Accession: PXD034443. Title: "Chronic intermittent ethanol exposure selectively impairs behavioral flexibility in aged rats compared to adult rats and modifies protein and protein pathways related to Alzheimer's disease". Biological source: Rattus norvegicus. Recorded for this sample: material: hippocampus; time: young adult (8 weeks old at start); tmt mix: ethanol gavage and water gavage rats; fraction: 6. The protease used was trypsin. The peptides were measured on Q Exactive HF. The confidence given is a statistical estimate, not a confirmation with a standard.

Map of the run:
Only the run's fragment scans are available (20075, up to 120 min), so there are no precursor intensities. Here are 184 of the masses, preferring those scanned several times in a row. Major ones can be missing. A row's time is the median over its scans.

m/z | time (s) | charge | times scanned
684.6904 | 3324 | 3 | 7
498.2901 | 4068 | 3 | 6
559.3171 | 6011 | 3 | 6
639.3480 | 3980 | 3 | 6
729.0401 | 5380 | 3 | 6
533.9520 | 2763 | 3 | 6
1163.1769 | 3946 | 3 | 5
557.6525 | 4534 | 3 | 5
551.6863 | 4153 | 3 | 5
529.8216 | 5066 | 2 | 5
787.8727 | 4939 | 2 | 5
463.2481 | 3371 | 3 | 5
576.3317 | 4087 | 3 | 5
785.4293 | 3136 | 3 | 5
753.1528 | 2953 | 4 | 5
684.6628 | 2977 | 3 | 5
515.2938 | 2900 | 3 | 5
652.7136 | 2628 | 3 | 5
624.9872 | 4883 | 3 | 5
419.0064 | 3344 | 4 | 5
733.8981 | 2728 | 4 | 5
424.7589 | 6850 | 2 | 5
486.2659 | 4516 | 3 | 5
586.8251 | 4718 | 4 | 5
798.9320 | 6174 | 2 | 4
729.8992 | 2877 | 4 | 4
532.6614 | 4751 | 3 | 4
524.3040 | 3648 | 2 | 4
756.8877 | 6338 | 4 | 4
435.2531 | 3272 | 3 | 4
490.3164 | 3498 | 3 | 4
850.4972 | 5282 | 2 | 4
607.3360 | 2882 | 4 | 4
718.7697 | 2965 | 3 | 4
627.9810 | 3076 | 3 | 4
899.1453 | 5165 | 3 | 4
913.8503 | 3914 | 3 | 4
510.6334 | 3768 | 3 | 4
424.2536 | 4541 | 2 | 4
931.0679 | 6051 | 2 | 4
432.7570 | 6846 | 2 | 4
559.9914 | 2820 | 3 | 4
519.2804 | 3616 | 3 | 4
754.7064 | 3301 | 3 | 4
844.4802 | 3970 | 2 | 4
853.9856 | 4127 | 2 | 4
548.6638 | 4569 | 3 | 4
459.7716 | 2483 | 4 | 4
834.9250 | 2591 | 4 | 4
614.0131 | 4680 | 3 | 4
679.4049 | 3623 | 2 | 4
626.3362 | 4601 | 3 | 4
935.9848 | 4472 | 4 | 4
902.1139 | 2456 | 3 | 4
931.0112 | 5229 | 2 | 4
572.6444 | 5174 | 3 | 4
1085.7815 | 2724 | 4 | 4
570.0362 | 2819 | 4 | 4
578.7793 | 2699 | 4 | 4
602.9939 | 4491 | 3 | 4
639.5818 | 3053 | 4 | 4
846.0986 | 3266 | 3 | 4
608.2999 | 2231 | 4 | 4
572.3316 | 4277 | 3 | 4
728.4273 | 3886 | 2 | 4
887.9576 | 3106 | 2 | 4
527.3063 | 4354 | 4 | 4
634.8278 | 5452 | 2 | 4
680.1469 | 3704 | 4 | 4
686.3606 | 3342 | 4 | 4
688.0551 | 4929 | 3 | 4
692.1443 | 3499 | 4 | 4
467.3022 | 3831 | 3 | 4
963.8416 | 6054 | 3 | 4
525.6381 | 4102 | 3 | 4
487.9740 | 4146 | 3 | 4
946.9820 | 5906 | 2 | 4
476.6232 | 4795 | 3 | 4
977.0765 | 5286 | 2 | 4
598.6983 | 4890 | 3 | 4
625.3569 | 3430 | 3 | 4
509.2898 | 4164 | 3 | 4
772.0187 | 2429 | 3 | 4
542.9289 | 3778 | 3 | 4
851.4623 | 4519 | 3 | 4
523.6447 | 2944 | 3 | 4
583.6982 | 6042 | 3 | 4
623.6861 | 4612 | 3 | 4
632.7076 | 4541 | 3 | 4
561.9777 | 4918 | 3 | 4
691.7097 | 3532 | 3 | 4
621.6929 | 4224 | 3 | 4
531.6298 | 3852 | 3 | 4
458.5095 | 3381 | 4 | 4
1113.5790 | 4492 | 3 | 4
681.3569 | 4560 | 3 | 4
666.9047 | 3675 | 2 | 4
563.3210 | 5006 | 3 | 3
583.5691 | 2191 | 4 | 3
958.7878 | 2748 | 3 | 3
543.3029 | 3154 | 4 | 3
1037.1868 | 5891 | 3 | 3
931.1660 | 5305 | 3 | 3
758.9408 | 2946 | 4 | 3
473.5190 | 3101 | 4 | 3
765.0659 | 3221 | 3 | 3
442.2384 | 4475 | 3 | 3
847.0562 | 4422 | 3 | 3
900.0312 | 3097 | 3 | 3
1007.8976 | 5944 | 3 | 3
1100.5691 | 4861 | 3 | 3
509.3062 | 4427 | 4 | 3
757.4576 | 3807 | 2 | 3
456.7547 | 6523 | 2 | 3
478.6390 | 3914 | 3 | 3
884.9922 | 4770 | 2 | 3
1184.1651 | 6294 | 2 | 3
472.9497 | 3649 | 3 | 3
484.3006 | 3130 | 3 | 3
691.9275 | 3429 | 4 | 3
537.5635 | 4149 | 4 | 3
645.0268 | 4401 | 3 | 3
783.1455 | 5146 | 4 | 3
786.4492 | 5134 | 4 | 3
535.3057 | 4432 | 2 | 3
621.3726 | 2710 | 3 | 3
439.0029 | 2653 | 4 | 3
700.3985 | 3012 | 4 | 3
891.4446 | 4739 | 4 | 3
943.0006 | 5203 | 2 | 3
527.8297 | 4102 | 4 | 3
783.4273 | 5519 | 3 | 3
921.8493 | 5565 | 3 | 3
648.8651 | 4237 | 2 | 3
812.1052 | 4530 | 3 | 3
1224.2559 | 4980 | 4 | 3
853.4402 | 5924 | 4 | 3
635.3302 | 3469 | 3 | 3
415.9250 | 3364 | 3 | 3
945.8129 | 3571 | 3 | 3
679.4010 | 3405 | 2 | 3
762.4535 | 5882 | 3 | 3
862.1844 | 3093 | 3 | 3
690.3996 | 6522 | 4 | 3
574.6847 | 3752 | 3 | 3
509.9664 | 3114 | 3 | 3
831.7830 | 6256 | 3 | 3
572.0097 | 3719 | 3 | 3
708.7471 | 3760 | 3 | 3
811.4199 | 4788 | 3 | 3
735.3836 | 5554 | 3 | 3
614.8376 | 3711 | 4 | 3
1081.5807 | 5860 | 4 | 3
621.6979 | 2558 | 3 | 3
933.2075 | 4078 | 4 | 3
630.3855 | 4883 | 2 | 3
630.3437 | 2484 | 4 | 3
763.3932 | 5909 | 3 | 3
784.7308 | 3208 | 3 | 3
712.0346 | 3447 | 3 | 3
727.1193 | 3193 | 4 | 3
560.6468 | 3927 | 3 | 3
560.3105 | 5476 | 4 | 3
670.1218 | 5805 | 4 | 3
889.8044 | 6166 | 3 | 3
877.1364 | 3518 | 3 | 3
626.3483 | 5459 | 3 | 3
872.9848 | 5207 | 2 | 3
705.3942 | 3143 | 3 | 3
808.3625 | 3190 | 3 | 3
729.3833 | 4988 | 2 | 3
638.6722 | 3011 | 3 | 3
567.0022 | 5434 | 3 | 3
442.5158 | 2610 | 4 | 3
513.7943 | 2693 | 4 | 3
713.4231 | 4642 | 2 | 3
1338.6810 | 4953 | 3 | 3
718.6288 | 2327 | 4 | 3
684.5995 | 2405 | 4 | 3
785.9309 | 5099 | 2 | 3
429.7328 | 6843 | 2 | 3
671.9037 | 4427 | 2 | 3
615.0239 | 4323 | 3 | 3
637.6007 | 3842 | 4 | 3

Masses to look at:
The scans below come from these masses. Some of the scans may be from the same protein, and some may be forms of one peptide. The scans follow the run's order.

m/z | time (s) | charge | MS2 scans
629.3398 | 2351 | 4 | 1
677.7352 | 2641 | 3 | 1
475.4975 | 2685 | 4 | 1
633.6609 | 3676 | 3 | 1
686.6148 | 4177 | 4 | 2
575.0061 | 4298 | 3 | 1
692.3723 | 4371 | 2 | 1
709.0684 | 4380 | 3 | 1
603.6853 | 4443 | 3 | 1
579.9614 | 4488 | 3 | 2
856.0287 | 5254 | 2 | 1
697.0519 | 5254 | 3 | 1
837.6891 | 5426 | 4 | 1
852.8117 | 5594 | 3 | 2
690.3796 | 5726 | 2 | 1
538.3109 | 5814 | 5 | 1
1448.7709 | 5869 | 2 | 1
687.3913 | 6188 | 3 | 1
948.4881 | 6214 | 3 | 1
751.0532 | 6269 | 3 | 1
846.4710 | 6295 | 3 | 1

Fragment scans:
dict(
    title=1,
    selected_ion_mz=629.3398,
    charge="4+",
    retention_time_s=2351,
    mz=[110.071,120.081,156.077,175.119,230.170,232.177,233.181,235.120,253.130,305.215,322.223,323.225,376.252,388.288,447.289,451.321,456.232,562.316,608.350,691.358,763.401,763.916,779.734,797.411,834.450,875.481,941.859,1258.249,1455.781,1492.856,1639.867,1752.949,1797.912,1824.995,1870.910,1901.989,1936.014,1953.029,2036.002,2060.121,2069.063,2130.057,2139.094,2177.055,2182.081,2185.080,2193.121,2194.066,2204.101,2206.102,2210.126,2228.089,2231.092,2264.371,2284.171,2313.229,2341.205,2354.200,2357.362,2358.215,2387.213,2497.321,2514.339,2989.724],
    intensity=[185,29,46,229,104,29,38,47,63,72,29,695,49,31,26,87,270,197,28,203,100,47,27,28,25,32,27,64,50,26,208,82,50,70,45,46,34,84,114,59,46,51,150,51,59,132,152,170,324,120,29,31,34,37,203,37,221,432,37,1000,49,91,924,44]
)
Ion assignments: -
Candidate sequences: unidentified

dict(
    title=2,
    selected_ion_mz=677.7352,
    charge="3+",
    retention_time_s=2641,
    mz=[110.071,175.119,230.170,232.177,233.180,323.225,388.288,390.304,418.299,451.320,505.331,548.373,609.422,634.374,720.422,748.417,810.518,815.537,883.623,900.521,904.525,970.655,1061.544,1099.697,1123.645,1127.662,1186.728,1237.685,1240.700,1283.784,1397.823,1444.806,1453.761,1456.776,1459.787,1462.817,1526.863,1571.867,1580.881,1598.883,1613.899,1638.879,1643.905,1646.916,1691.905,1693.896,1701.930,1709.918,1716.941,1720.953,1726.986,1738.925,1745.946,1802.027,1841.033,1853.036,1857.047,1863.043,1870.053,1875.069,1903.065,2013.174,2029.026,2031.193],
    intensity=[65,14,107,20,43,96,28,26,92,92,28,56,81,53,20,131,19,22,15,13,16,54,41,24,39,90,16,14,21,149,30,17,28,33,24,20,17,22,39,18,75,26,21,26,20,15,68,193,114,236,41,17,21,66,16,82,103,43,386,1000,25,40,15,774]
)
Ion assignments: p 2031.193, y6 1283.784, b4 748.417, b1 418.299, y1 451.320, y9 1613.899, y3 970.655, b3 634.374, b7 1061.544, b9 1580.881, y7 1397.823, b2 505.331, a1 390.304, y4 1099.697, a4 720.422, y8 1526.863, y5 1186.728, y2 883.623
Candidate sequences: {"[TMTpro]-LSENPSESK[TMTpro]K[TMTpro]": "99%"}

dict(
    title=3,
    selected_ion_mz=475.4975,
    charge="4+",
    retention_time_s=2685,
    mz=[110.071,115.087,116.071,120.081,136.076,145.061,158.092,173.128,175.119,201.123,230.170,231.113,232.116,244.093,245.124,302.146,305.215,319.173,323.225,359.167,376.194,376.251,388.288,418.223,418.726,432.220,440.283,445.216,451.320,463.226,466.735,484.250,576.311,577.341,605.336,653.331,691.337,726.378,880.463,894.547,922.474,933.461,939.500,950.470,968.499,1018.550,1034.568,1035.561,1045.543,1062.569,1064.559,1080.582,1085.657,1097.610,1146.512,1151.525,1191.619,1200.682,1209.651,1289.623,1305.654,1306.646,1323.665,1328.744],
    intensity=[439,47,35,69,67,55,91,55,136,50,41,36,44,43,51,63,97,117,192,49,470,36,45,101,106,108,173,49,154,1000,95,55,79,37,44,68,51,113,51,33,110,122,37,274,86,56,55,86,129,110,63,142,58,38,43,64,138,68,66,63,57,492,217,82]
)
Ion assignments: y5 463.226, b8-NH3 1306.646, y4 376.194, immonium H 110.071, b5-NH3 950.470, b8 1323.665, b6 1080.582, b7-NH3 1191.619, y1 175.119, y3 319.173, b3-NH3 726.378, b6-H2O 1062.569, b4-NH3^2 432.220, whole tag 305.215, y1-NH3 158.092, y6 576.311, immonium F 120.081, b8-H2O^2 653.331, immonium Y 136.076, y3-NH3 302.146, b8-H2O 1305.654, SI-CO internal 173.128, SG internal 145.061, b5^2 484.250, y7 691.337, b4 880.463, y2-NH3 245.124, SI internal 201.123, y5-H2O 445.216, y4-NH3 359.167, y5^2 232.116, QD internal 244.093
Candidate sequences: {"[TMTpro]-QFYHSIQDLSGGSR": "99%"}

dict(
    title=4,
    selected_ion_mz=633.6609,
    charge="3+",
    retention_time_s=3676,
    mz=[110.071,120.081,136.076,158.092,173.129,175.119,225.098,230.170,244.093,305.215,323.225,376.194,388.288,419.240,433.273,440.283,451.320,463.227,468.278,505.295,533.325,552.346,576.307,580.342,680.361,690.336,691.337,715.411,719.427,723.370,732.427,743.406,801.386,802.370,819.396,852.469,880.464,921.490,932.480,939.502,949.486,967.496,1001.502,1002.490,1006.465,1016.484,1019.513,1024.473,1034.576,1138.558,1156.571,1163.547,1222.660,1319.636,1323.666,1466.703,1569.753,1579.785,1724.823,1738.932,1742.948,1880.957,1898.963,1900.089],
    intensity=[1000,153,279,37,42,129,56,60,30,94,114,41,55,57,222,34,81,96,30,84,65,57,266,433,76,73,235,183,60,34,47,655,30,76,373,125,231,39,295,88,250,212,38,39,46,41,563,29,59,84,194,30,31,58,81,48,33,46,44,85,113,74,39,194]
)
Same neutral mass as scan 3, in a different charge state, but 17 min later. Shared peaks include that scan's b4, b8, y1, y4, y5, y6 and y7.
Ion assignments: immonium H 110.071, b3 743.406, y10 1019.513, b2 580.342, y8 819.396, y9 932.480, immonium Y 136.076, y6 576.307, b5-H2O 949.486, y7 691.337, b4 880.464, b1 433.273, b5 967.496, y11 1156.571, a3 715.411, immonium F 120.081, y1 175.119, a4 852.469, y5 463.227, whole tag 305.215, a5 939.502, y11-H2O 1138.558, b8 1323.666, y8-NH3 802.370, y12 1319.636, a2 552.346, HS internal 225.098, y13 1466.703, y4 376.194, p 1898.963, y10-NH3 1002.490, y10-H2O 1001.502, y1-NH3 158.092, y8-H2O 801.386, QD internal 244.093
Candidate sequences: {"[TMTpro]-QFYHSIQDLSGGSR": "99%"}

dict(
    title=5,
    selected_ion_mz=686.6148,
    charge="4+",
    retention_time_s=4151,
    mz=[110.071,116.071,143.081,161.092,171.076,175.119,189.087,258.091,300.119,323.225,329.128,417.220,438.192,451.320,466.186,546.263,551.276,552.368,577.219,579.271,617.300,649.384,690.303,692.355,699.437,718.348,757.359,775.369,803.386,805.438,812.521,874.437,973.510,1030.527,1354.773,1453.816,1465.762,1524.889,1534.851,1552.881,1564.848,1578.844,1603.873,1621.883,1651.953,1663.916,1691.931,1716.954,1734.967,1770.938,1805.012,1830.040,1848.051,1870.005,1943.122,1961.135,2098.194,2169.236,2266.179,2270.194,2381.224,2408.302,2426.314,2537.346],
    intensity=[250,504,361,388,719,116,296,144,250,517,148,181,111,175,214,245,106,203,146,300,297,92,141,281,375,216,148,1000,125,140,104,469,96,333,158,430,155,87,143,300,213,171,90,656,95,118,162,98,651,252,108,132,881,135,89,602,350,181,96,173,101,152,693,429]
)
Ion assignments: y7 775.369, y8 874.437, y10 1030.527, PC[Carbamidomethyl]AHL internal 579.271, y5 617.300, PC[Carbamidomethyl]AHLL internal 692.355, b14 1770.938, immonium H 110.071, y4 546.263, y6 718.348, PC[Carbamidomethyl]AH internal 466.186, y3 417.220, y7-H2O 757.359, PC[Carbamidomethyl]A internal 329.128, b15 1870.005, y1 175.119, y9 973.510
Candidate sequences: {"[TMTpro]-STEPC[Carbamidomethyl]AHLLISSIGVVGTAEQNR": "90%"}

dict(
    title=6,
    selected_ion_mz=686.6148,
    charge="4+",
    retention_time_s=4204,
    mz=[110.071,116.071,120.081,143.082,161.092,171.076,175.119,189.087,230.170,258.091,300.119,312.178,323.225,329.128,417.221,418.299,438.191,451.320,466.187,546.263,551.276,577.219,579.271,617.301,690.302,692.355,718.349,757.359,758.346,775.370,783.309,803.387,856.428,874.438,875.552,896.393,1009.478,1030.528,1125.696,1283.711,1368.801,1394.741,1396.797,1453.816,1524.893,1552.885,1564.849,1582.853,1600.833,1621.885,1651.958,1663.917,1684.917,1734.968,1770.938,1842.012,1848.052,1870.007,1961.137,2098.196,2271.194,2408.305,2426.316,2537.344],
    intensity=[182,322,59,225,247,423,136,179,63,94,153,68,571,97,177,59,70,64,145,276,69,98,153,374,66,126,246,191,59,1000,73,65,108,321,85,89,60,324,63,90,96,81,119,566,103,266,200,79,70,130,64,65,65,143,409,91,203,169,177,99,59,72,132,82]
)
Same precursor as scan 5. The peaks in common include scan 5's y1, y3, y4, y5, y6, y7, y8 and y10.
Ion assignments: y7 775.370, b14 1770.938, y5 617.301, y10 1030.528, y8 874.438, y4 546.263, y6 718.349, y7-H2O 757.359, immonium H 110.071, y3 417.221, b15 1870.007, PC[Carbamidomethyl]AHL internal 579.271, PC[Carbamidomethyl]AH internal 466.187, y1 175.119, PC[Carbamidomethyl]AHLL internal 692.355, y8-H2O 856.428, PC[Carbamidomethyl]A internal 329.128, a15 1842.012, b12 1600.833, y7-NH3 758.346
Candidate sequences: {"[TMTpro]-STEPC[Carbamidomethyl]AHLLISSIGVVGTAEQNR": "90%"}

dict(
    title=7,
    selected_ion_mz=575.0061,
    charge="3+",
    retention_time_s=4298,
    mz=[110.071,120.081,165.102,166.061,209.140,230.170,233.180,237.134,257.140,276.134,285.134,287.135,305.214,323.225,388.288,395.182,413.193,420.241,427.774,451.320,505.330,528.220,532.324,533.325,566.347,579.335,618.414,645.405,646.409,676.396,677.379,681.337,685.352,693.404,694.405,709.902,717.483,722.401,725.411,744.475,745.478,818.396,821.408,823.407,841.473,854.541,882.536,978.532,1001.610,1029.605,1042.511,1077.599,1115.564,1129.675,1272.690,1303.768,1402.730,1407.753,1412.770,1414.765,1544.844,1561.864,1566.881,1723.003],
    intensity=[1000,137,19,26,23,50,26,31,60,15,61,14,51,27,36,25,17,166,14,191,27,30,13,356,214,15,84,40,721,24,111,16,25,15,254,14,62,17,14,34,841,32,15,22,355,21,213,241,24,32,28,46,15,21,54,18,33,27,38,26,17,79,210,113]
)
Ion assignments: immonium H 110.071, b4 745.478, b3 646.409, b2 533.325, y4 841.473, y3 694.405, y5 978.532, y2 566.347, b5 882.536, y1 451.320, b1 420.241, immonium F 120.081, p 1723.003, y3-NH3 677.379, a3 618.414, a4 717.483, HF internal 285.134, HF-CO internal 257.140, b8 1272.690, whole tag 305.214, y6 1077.599, b6 1029.605, VH internal 237.134, HFQD internal 528.220, a2 505.330, a6 1001.610, y3-H2O 676.396, VH-CO internal 209.140, a5 854.541, y8 1303.768, HFQ internal 413.193, FQ internal 276.134, b7^2 579.335
Candidate sequences: {"[TMTpro]-DLIVHFQDK[TMTpro]": "99%"}

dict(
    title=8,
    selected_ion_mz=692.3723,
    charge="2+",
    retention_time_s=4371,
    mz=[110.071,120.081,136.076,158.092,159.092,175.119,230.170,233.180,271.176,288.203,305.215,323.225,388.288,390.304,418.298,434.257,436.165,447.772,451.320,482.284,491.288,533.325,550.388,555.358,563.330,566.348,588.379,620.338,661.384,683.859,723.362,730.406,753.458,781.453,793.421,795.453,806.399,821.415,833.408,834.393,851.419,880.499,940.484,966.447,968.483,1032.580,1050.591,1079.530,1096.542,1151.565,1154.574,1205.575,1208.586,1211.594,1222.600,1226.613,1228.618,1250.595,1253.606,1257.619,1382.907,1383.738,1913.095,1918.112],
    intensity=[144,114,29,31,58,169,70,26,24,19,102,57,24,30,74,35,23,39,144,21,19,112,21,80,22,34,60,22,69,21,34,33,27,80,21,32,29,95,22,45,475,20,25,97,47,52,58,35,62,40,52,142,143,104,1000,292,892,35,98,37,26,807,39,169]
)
Ion assignments: p 1383.738, y6 851.419, y1 175.119, immonium F 120.081, b2 533.325, whole tag 305.215, y7 966.447, b4 821.415, b1 418.298, b3 661.384, b6 1096.542, b5 968.483, y6-NH3 834.393, y5 723.362, y1-NH3 158.092, a1 390.304, a5 940.484, y2-NH3 271.176, QC[Carbamidomethyl]F internal 436.165, y4 563.330, a4 793.421, p-NH3^2 683.859, y2 288.203
Candidate sequences: {"[TMTpro]-LDQC[Carbamidomethyl]FQLR": "99%"}

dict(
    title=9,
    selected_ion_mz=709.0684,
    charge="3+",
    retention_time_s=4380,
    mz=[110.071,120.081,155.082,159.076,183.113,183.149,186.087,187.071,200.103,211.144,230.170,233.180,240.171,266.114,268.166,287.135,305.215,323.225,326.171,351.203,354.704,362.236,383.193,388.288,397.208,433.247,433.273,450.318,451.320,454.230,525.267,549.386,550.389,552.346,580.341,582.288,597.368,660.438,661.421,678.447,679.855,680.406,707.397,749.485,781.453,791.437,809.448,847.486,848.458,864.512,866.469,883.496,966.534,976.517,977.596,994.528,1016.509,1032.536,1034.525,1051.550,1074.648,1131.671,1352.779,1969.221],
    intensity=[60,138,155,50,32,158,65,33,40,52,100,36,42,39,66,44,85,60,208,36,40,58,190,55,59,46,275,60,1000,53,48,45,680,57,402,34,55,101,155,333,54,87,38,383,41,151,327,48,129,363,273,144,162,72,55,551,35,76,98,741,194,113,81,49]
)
Ion assignments: y1 451.320, b8 1051.550, y2 550.389, b7 994.528, b3 580.341, y4 749.485, y5 864.512, y3 678.447, b5 809.448, b2 433.273, b6 866.469, PLD internal 326.171, y7 1074.648, GPLD internal 383.193, a7 966.534, PL-CO internal 183.149, GP internal 155.082, y3-NH3 661.421, b5-H2O 791.437, immonium F 120.081, b6-H2O 848.458, y8 1131.671, y3-H2O 660.438, b8-NH3 1034.525, whole tag 305.215, b7-H2O 976.517, GPL internal 268.166, GQ internal 186.087, PLDA internal 397.208, b1 362.236, a3 552.346, y6 977.596, PL internal 211.144, TG internal 159.076, PLDAQ internal 525.267, y5-NH3 847.486, QTG internal 287.135, a5 781.453, AQ internal 200.103, DA internal 187.071
Candidate sequences: {"[TMTpro]-GAFQTGQGPLDAQVK[TMTpro]": "99%"}

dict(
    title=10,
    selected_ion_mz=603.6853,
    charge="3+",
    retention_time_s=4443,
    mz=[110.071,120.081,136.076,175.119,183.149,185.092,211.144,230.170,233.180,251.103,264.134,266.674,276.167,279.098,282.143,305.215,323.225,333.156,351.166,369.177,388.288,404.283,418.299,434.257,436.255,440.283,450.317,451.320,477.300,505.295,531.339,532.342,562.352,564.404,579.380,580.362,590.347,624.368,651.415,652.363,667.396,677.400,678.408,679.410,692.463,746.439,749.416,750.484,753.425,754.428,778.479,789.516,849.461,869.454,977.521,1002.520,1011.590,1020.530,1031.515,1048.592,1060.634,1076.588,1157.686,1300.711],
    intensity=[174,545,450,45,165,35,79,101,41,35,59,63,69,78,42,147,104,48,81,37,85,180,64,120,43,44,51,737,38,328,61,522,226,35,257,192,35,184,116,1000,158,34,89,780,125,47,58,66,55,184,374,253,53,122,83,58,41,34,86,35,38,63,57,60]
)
Ion assignments: b3 652.363, y1 451.320, immonium F 120.081, b2 505.295, y2 579.380, y4 789.516, y2-NH3 562.352, a3 624.368, PL-CO internal 183.149, whole tag 305.215, y3 692.463, b1 434.257, PL internal 211.144, PPS-H2O internal 264.134, b4 749.416, b7-H2O 1002.520, y8 1157.686, PPS internal 282.143, y7 1060.634, a2 477.300, PPSS internal 369.177, PS internal 185.092, b7 1020.530
Candidate sequences: {"[TMTpro]-EAFPPSSPLQK[TMTpro]": "99%"}

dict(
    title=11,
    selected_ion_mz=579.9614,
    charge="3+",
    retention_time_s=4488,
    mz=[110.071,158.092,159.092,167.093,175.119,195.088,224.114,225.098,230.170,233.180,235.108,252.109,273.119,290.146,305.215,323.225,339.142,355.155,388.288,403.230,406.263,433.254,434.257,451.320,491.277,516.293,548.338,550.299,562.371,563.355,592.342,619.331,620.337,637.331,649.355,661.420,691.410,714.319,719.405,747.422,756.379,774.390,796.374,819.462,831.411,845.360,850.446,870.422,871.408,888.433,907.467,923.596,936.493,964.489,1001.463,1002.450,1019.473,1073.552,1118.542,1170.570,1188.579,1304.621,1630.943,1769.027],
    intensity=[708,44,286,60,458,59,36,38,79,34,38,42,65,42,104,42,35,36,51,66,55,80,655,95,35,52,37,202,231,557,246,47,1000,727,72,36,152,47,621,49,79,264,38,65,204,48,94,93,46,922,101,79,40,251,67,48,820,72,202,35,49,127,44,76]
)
Ion assignments: b2 620.337, y8 888.433, y9 1019.473, y5 637.331, immonium H 110.071, b1 434.257, b3 719.405, y1 175.119, immonium W 159.092, y6 774.390, b6 964.489, a2 592.342, y7 831.411, y4 550.299, y10 1118.542, a3 691.410, y11 1304.621, whole tag 305.215, b5 907.467, b4 850.446, y8-H2O 870.422, y6-H2O 756.379, y9-H2O 1001.463, y3 403.230, y2-NH3 273.119, GH-CO internal 167.093, GH internal 195.088, a1 406.263, b8 1188.579, y9-NH3 1002.450, y8-NH3 871.408, y1-NH3 158.092, GGH internal 252.109, y2 290.146, a6 936.493, SF internal 235.108, HS internal 225.098, b8-H2O 1170.570, GGHS internal 339.142
Candidate sequences: {"[TMTpro]-EWVMGGHSFLDR": "99%"}

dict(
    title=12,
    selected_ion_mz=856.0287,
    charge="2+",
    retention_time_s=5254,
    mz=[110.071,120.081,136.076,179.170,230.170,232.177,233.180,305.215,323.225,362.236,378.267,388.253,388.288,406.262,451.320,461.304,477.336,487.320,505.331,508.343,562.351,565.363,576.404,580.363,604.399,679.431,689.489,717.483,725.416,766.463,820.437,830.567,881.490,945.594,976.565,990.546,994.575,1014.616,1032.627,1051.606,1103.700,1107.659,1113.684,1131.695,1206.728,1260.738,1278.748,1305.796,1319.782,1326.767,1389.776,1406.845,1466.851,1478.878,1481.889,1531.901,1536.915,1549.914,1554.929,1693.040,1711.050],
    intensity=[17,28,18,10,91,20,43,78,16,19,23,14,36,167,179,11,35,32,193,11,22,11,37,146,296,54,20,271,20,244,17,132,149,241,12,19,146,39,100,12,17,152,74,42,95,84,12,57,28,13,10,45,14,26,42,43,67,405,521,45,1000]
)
Ion assignments: p 1711.050, b3 604.399, b4 717.483, y4 766.463, b6 945.594, b2 505.331, y1 451.320, b1 406.262, y7 1107.659, y5 881.490, y2 580.363, y6 994.575, b5 830.567, b7 1032.627, y8 1206.728, b9 1260.738, whole tag 305.215, b8-H2O 1113.684, y9 1305.796, y3 679.431, b8 1131.695, b7-H2O 1014.616, a3 576.404, a2 477.336, b2-H2O 487.320, a1 378.267, y2-H2O 562.351, a4 689.489, a8 1103.700, y6-H2O 976.565
Candidate sequences: {"[TMTpro]-TVVLLDSVEK[TMTpro]": "99%"}

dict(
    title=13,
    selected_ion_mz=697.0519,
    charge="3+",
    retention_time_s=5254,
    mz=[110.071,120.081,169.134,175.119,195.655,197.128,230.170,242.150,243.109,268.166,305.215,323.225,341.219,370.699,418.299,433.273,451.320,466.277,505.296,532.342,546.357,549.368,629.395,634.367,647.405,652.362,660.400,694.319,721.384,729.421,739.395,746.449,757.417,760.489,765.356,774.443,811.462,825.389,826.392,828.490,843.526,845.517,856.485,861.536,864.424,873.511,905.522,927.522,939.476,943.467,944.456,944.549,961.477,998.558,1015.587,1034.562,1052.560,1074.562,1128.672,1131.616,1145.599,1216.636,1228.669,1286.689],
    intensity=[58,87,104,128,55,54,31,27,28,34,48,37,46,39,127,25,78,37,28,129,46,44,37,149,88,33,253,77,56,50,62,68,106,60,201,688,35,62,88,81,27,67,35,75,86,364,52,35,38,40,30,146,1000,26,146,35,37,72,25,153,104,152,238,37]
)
Ion assignments: y9 961.477, b4 774.443, b5 873.511, b3 660.400, y7 765.356, y12 1216.636, b6 944.549, b7 1015.587, b2 532.342, y1 175.119, b1 418.299, b4-NH3 757.417, y11 1145.599, PV-CO internal 169.134, y8 864.424, y6 694.319, y10 1074.562, a4 746.449, a5 845.517, PV internal 197.128, whole tag 305.215, y9-H2O 943.467, b5-NH3 856.485, b6-NH3 927.522, PVA internal 268.166, y9-NH3 944.456, NQ internal 243.109, VAA internal 242.150, b7-NH3 998.558, b8 1128.672
Candidate sequences: {"[TMTpro]-INQNVAALPVASSVMDR": "99%"}

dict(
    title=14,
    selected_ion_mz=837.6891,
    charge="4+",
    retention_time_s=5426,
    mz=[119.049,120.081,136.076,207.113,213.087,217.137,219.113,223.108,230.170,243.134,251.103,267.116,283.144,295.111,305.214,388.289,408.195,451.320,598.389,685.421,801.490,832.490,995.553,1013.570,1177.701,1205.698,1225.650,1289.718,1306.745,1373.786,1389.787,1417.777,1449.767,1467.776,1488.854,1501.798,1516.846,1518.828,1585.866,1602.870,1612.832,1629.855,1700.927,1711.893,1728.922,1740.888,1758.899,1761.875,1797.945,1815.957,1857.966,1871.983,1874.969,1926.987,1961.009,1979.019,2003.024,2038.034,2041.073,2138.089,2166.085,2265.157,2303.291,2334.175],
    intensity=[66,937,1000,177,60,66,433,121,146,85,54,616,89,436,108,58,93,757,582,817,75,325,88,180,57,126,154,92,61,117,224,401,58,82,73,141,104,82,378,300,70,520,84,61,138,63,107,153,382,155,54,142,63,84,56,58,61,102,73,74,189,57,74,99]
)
Ion assignments: -
Candidate sequences: unidentified

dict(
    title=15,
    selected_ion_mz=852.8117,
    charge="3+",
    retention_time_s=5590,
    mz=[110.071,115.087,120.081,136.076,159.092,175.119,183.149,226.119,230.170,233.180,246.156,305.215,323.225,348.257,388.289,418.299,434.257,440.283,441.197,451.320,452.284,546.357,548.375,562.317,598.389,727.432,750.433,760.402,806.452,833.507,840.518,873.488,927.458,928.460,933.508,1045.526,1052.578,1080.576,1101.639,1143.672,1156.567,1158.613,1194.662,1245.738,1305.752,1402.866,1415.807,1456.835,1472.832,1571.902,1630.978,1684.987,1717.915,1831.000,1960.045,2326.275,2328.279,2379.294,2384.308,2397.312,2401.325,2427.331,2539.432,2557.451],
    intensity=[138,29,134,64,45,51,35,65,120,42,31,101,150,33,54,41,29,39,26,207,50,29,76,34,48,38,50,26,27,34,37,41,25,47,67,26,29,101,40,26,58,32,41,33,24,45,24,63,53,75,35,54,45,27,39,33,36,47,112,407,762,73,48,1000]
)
Ion assignments: y1 451.320, immonium F 120.081, whole tag 305.215, b1 452.284, y7-NH3^2 750.433, y2 598.389, y3 727.432, y4 840.518, b5 927.458
Candidate sequences: {"[TMTpro]-FSC[Carbamidomethyl]IDLDK[TMTpro]ELEFK[TMTpro]": "90%"}

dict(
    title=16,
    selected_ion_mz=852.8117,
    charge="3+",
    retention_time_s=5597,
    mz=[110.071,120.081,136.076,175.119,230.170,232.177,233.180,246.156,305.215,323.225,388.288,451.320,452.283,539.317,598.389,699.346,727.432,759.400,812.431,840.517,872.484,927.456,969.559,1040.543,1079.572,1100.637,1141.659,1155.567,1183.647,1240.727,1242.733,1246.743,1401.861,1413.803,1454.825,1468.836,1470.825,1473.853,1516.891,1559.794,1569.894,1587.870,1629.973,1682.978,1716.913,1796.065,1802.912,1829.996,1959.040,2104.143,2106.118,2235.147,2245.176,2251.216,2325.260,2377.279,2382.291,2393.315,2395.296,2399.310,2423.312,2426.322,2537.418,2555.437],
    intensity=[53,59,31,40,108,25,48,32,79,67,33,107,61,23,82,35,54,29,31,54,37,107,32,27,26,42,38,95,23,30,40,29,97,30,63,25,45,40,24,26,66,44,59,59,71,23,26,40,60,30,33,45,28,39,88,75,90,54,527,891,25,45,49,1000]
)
Same precursor as scan 15 and at about the same time. Shared peaks include that scan's b1, b5, y1, y2, y3 and y4.
Ion assignments: b5 927.456, y1 451.320, y6 1401.861, b7 1155.567, y2 598.389, whole tag 305.215, b9 1716.913, b1 452.283, b11 1959.040, y8 1629.973, immonium F 120.081, y4 840.517, y3 727.432, b8 1587.870, b10 1829.996, b3 699.346, b12 2106.118, y5 969.559, b4 812.431, b6 1040.543, y7 1516.891, b2 539.317
Candidate sequences: {"[TMTpro]-FSC[Carbamidomethyl]IDLDK[TMTpro]ELEFK[TMTpro]": "99%"}
Probable co-eluting peptide: [TMTpro]-LVSRPQDALEGVILSPSLEAR (3+), giving y1 175.119, y2 246.156, y7 759.400, y8 872.484, b7 1100.637, y11 1141.659, b10 1413.803, y14 1454.825, b11 1470.825, b12 1569.894, b13 1682.978, b14 1796.065

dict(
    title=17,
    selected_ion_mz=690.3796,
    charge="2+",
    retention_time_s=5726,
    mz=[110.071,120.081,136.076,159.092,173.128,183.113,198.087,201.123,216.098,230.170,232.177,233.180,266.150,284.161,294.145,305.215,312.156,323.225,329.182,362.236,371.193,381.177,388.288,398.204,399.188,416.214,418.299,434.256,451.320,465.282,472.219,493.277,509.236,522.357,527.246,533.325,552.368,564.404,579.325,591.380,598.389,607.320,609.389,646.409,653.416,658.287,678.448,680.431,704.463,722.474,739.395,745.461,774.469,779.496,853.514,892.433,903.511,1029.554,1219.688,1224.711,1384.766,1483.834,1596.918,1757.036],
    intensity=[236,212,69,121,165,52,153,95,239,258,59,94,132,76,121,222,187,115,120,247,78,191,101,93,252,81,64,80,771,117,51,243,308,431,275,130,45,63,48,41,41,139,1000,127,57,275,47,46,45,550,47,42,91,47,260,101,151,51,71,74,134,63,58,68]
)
Ion assignments: -
Candidate sequences: unassigned
Some peaks fit a peptide that may have been co-isolated: [TMTpro]-EVIQEWSLTNIK[TMTpro] (3+), giving y1 451.320, b2 533.325, y2 564.404, b3 646.409, y3 678.448, b4 774.469, y4 779.496, b5 903.511

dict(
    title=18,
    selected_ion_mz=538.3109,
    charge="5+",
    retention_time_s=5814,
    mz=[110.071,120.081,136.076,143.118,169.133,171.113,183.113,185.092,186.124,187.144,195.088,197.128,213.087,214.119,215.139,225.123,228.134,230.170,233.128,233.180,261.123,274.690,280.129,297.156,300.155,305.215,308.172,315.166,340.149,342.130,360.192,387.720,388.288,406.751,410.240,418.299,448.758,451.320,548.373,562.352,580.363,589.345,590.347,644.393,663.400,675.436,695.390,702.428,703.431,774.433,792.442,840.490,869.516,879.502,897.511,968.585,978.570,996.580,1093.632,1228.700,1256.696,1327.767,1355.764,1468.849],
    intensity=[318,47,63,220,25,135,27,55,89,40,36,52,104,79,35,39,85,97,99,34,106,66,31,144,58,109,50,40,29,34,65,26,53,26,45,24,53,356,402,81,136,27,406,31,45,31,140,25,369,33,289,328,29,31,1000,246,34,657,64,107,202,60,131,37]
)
Ion assignments: b6 897.511, b7 996.580, b3 590.347, b4 703.431, y1 451.320, b5 840.490, immonium H 110.071, y4 792.442, a7 968.585, b9 1256.696, NVT-H2O internal 297.156, y3 695.390, y2 580.363, b10 1355.764, whole tag 305.215, a9 1228.700, PY internal 261.123, PD internal 213.087, PY-CO internal 233.128, NV-CO internal 186.124, IN internal 228.134, a3 562.352, NV internal 214.119, VPY internal 360.192, b8 1093.632, immonium Y 136.076, a10 1327.767, PD-CO internal 185.092, VP internal 197.128, IHG internal 308.172, NVT internal 315.166, TL-CO internal 187.144, b11 1468.849, HG internal 195.088, TL internal 215.139, b7-H2O 978.570, PDE internal 342.130, y4-H2O 774.433, b6-H2O 879.502, a4 675.436, a6 869.516, y4-H2O^2 387.720, VP-CO internal 169.133
Candidate sequences: {"[TMTpro]-GIDIHGVPYVINVTLPDEK[TMTpro]": "99%"}

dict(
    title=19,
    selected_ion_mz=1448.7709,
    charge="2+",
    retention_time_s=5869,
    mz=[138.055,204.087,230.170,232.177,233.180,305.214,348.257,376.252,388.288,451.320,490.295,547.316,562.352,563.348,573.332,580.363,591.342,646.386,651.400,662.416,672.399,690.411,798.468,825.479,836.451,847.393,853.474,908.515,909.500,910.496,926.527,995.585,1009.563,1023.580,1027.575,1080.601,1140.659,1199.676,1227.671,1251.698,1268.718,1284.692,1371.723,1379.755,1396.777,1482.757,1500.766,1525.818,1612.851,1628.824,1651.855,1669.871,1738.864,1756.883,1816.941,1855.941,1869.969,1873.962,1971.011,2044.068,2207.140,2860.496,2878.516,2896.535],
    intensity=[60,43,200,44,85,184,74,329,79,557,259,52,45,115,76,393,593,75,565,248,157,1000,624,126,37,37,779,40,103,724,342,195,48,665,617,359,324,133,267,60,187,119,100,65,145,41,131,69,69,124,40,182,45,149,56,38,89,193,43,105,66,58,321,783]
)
Ion assignments: b4 690.411, p 2896.535, b5 853.474, b6 910.496, b7 1023.580, y4 798.468, y6 1027.575, b3 591.342, y3 651.400, y1 451.320, y2 580.363, b8 1080.601, y5 926.527, b1 376.252, y7 1140.659, b9 1227.671, b2 490.295, a4 662.416, a7 995.585, y14 1873.962, y8 1268.718, whole tag 305.214, y12 1669.871, b4-H2O 672.399, b14 1756.883, y9 1396.777, a9 1199.676, b12 1500.766, a5 825.479, b13 1628.824, b10 1284.692, a3 563.348, y16 2044.068, y5-NH3 909.500, b11 1371.723, b15 1869.969, b3-H2O 573.332, a1 348.257, y10 1525.818, y11 1612.851, y17 2207.140, y9-NH3 1379.755, y8-NH3 1251.698, y13 1816.941, y6-H2O 1009.563, y2-H2O 562.352, b14-H2O 1738.864, b16 1971.011, b12-H2O 1482.757, y12-H2O 1651.855, y5-H2O 908.515, y14-H2O 1855.941, b5-NH3 836.451
Candidate sequences: {"[TMTpro]-ANTVYGLGFGSEQQLTQFAEK[TMTpro]": "99%"}

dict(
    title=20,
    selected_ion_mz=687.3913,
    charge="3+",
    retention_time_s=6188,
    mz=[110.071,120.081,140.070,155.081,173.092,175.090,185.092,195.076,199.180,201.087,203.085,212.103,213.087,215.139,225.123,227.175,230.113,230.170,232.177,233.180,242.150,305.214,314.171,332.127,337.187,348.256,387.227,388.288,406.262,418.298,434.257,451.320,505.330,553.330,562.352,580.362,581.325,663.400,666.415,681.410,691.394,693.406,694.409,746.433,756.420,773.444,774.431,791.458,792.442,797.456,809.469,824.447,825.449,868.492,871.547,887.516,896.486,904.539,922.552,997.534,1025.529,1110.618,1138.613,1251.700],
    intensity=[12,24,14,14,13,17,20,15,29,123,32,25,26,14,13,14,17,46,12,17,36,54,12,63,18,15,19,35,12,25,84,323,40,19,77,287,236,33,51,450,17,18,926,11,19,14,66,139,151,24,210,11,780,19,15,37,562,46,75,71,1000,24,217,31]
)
Ion assignments: b6 1025.529, b3 694.409, b4 825.449, b5 896.486, y3 681.410, y1 451.320, y2 580.362, b2 581.325, b7 1138.613, y4 809.469, y4-NH3 792.442, y4-H2O 791.458, AE internal 201.087, b1 434.257, y2-H2O 562.352, y5 922.552, a6 997.534, MAE internal 332.127, whole tag 305.214, a3 666.415, y5-H2O 904.539, LQ internal 242.150, y3-H2O 663.400, MA internal 203.085, b8 1251.700, LL-CO internal 199.180, QT-H2O internal 212.103, immonium F 120.081, a7 1110.618, a4 797.456, a5 868.492, a2 553.330, MA-CO internal 175.090, QT internal 230.113, LL internal 227.175, AE-CO internal 173.092, AEL internal 314.171, a1 406.262
Candidate sequences: {"[TMTpro]-EFIMAELLQTEK[TMTpro]": "50%", "[TMTpro]-EFIMAELIQTEK[TMTpro]": "50%"}
The I/L forms fit the peaks equally well.

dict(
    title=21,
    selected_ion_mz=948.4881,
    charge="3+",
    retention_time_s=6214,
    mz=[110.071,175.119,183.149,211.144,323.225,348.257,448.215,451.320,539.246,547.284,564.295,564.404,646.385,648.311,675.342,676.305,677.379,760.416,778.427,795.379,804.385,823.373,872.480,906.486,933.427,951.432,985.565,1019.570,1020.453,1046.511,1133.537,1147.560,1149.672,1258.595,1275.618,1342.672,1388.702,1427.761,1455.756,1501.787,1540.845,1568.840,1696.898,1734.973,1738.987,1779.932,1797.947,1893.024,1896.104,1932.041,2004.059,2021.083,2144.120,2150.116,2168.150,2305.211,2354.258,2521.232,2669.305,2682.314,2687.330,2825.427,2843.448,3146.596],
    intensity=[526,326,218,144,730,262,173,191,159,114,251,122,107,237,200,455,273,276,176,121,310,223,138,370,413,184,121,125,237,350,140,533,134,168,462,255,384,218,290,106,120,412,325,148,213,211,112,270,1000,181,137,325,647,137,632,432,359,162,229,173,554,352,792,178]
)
Ion assignments: p 2843.448, y10 1147.560, immonium H 110.071, y11 1275.618, y8 933.427, b11 1568.840, y12 1388.702, y9 1046.511, y1 175.119, b12 1696.898, y7 804.385, b10 1455.756, b14-H2O 1893.024, b9 1342.672, b7^2 564.295, a10 1427.761, b13-H2O 1779.932, y6 675.342, y4 448.215, y11-NH3 1258.595, a11 1540.845, y5 547.284, b13 1797.947, y13 1501.787
Candidate sequences: {"[TMTpro]-QALN[Ammonia-loss]EHFQSILQTLEEQVSGER": "40%", "[TMTpro]-Q[Ammonia-loss]ALNEHFQSILQTLEEQVSGER": "30%", "something unlisted": "30%"}
The peaks do not settle the modification site.

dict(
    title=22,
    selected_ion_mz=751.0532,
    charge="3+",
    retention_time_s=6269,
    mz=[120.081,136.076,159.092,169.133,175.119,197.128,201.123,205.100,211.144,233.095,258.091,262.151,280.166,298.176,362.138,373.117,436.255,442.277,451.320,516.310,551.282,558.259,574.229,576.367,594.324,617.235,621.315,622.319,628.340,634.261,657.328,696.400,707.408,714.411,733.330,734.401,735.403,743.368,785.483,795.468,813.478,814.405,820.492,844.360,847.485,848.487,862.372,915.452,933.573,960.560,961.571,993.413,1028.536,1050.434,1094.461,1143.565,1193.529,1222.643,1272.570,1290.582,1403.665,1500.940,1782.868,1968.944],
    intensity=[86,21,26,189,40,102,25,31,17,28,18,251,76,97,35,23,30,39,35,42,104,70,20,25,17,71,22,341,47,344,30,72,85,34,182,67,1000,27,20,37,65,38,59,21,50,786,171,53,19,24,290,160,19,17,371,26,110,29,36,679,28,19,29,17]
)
Ion assignments: b4 735.403, b5 848.487, y11 1290.582, y9 1094.461, y5 634.261, b3 622.319, b6 961.571, y2 262.151, PV-CO internal 169.133, y6 733.330, y7 862.372, y8 993.413, y10 1193.529, b2 551.282, PV internal 197.128, PVT internal 298.176, a4 707.408, PVT-H2O internal 280.166, y5-NH3 617.235, PVTME internal 558.259, a5 820.492, y1 175.119, y11-H2O 1272.570, TME internal 362.138, TM-CO internal 205.100, b1 436.255, PVTMEV internal 657.328, y12 1403.665, TM internal 233.095, VT internal 201.123, PC[Carbamidomethyl]D internal 373.117, y7-H2O 844.360, a6 933.573, PC[Carbamidomethyl] internal 258.091, IP internal 211.144, a3 594.324
Candidate sequences: {"[TMTpro]-MDALIIPVTMEVPC[Carbamidomethyl]DSR": "99%"}
Probable co-eluting peptide: [TMTpro]-VNPTVFFDITADGEPLGR (3+), giving y4 442.277, y6 628.340, y7 743.368, y8 814.405, y9 915.452, y10 1028.536, y11 1143.565

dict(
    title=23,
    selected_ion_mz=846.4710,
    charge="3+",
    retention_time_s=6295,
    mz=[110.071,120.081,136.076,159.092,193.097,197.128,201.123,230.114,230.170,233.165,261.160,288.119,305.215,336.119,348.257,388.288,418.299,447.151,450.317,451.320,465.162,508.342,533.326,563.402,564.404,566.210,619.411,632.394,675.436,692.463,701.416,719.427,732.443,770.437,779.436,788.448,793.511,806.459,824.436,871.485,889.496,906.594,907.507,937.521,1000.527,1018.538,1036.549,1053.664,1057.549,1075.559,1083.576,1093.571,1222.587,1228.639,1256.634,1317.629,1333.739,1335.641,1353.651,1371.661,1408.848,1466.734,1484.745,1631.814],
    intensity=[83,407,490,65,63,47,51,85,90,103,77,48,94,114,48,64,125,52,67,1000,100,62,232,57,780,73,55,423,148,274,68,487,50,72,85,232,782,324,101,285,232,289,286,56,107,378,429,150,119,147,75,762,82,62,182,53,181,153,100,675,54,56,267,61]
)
Ion assignments: y1 451.320, y4 793.511, y2 564.404, b8 1093.571, b10 1371.661, immonium Y 136.076, b4 719.427, b7 1036.549, b3 632.394, immonium F 120.081, b7-H2O 1018.538, b5 806.459, y5 906.594, b6 907.507, y3 692.463, b11 1484.745, b5-H2O 788.448, b2 533.326, b6-H2O 889.496, b9 1256.634, y6 1053.664, y3-NH3 675.436, b8-H2O 1075.559, b1 418.299, GYD internal 336.119, LF-CO internal 233.165, b10-H2O 1353.651, EGYD internal 465.162, whole tag 305.215, TQ internal 230.114, LF internal 261.160, b4-H2O 701.416, a9 1228.639, b12 1631.814, b11-H2O 1466.734, TEG internal 288.119
Candidate sequences: {"[TMTpro]-IDVSSTEGYDLFITQLK[TMTpro]": "99%"}

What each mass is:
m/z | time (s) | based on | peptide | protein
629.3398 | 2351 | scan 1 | not assigned | -
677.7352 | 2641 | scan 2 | [TMTpro]-LSENPSESK[TMTpro]K[TMTpro] | Vps8
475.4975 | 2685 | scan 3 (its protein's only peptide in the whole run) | [TMTpro]-QFYHSIQDLSGGSR | Araf (rests on one peptide)
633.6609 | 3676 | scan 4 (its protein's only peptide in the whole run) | [TMTpro]-QFYHSIQDLSGGSR | Araf (rests on one peptide)
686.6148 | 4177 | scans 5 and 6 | [TMTpro]-STEPC[Carbamidomethyl]AHLLISSIGVVGTAEQNR | Ddt
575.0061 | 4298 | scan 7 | [TMTpro]-DLIVHFQDK[TMTpro] | Vps8
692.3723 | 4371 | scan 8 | [TMTpro]-LDQC[Carbamidomethyl]FQLR | Trio (or a close relative)
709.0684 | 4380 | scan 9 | [TMTpro]-GAFQTGQGPLDAQVK[TMTpro] | Birc6
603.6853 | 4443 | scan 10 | [TMTpro]-EAFPPSSPLQK[TMTpro] | Trio
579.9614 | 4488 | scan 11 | [TMTpro]-EWVMGGHSFLDR | Mtmr12
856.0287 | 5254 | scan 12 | [TMTpro]-TVVLLDSVEK[TMTpro] | Vps8
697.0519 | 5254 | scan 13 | [TMTpro]-INQNVAALPVASSVMDR | Birc6
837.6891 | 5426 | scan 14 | not assigned | -
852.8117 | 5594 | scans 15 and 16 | [TMTpro]-FSC[Carbamidomethyl]IDLDK[TMTpro]ELEFK[TMTpro] | Vps8
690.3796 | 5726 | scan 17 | not assigned | -
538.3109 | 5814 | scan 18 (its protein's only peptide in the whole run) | [TMTpro]-GIDIHGVPYVINVTLPDEK[TMTpro] | Ddx1 (rests on one peptide)
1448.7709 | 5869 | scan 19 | [TMTpro]-ANTVYGLGFGSEQQLTQFAEK[TMTpro] | Homer3
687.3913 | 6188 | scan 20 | [TMTpro]-EFIMAELLQTEK[TMTpro] (I or L uncertain) | Trio (or a close relative)
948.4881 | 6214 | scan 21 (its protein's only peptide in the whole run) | [TMTpro]-QALN[Ammonia-loss]EHFQSILQTLEEQVSGER (only a guess) | Aplp1, if the peptide is right (rests on one peptide)
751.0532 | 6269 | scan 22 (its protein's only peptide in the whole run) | [TMTpro]-MDALIIPVTMEVPC[Carbamidomethyl]DSR | Kcnma1 (rests on one peptide)
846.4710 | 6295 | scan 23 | [TMTpro]-IDVSSTEGYDLFITQLK[TMTpro] | Birc6

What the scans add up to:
- Scans 2, 7, 12, 15 and 16: 4 peptides of VPS8 subunit of CORVET complex (Vps8, A0A8I5XWN5). These scans cover residues 36-48, 412-421, 636-644 and 1318-1327 of its 1431 residues.
- Scans 8, 10 and 20: 3 peptides of Triple functional domain protein (Trio, F1M0Z1). These scans cover residues 336-343, 1294-1305 and 2476-2486 of its 3100 residues. 2 of the peptides could also come from a close relative.
- Scans 9, 13 and 23: 3 peptides of Dual E2 ubiquitin-conjugating enzyme/E3 ubiquitin-protein ligase BIRC6 (Birc6, A0A0G2JZ53). These scans cover residues 241-257, 302-318 and 2914-2928 of its 4949 residues.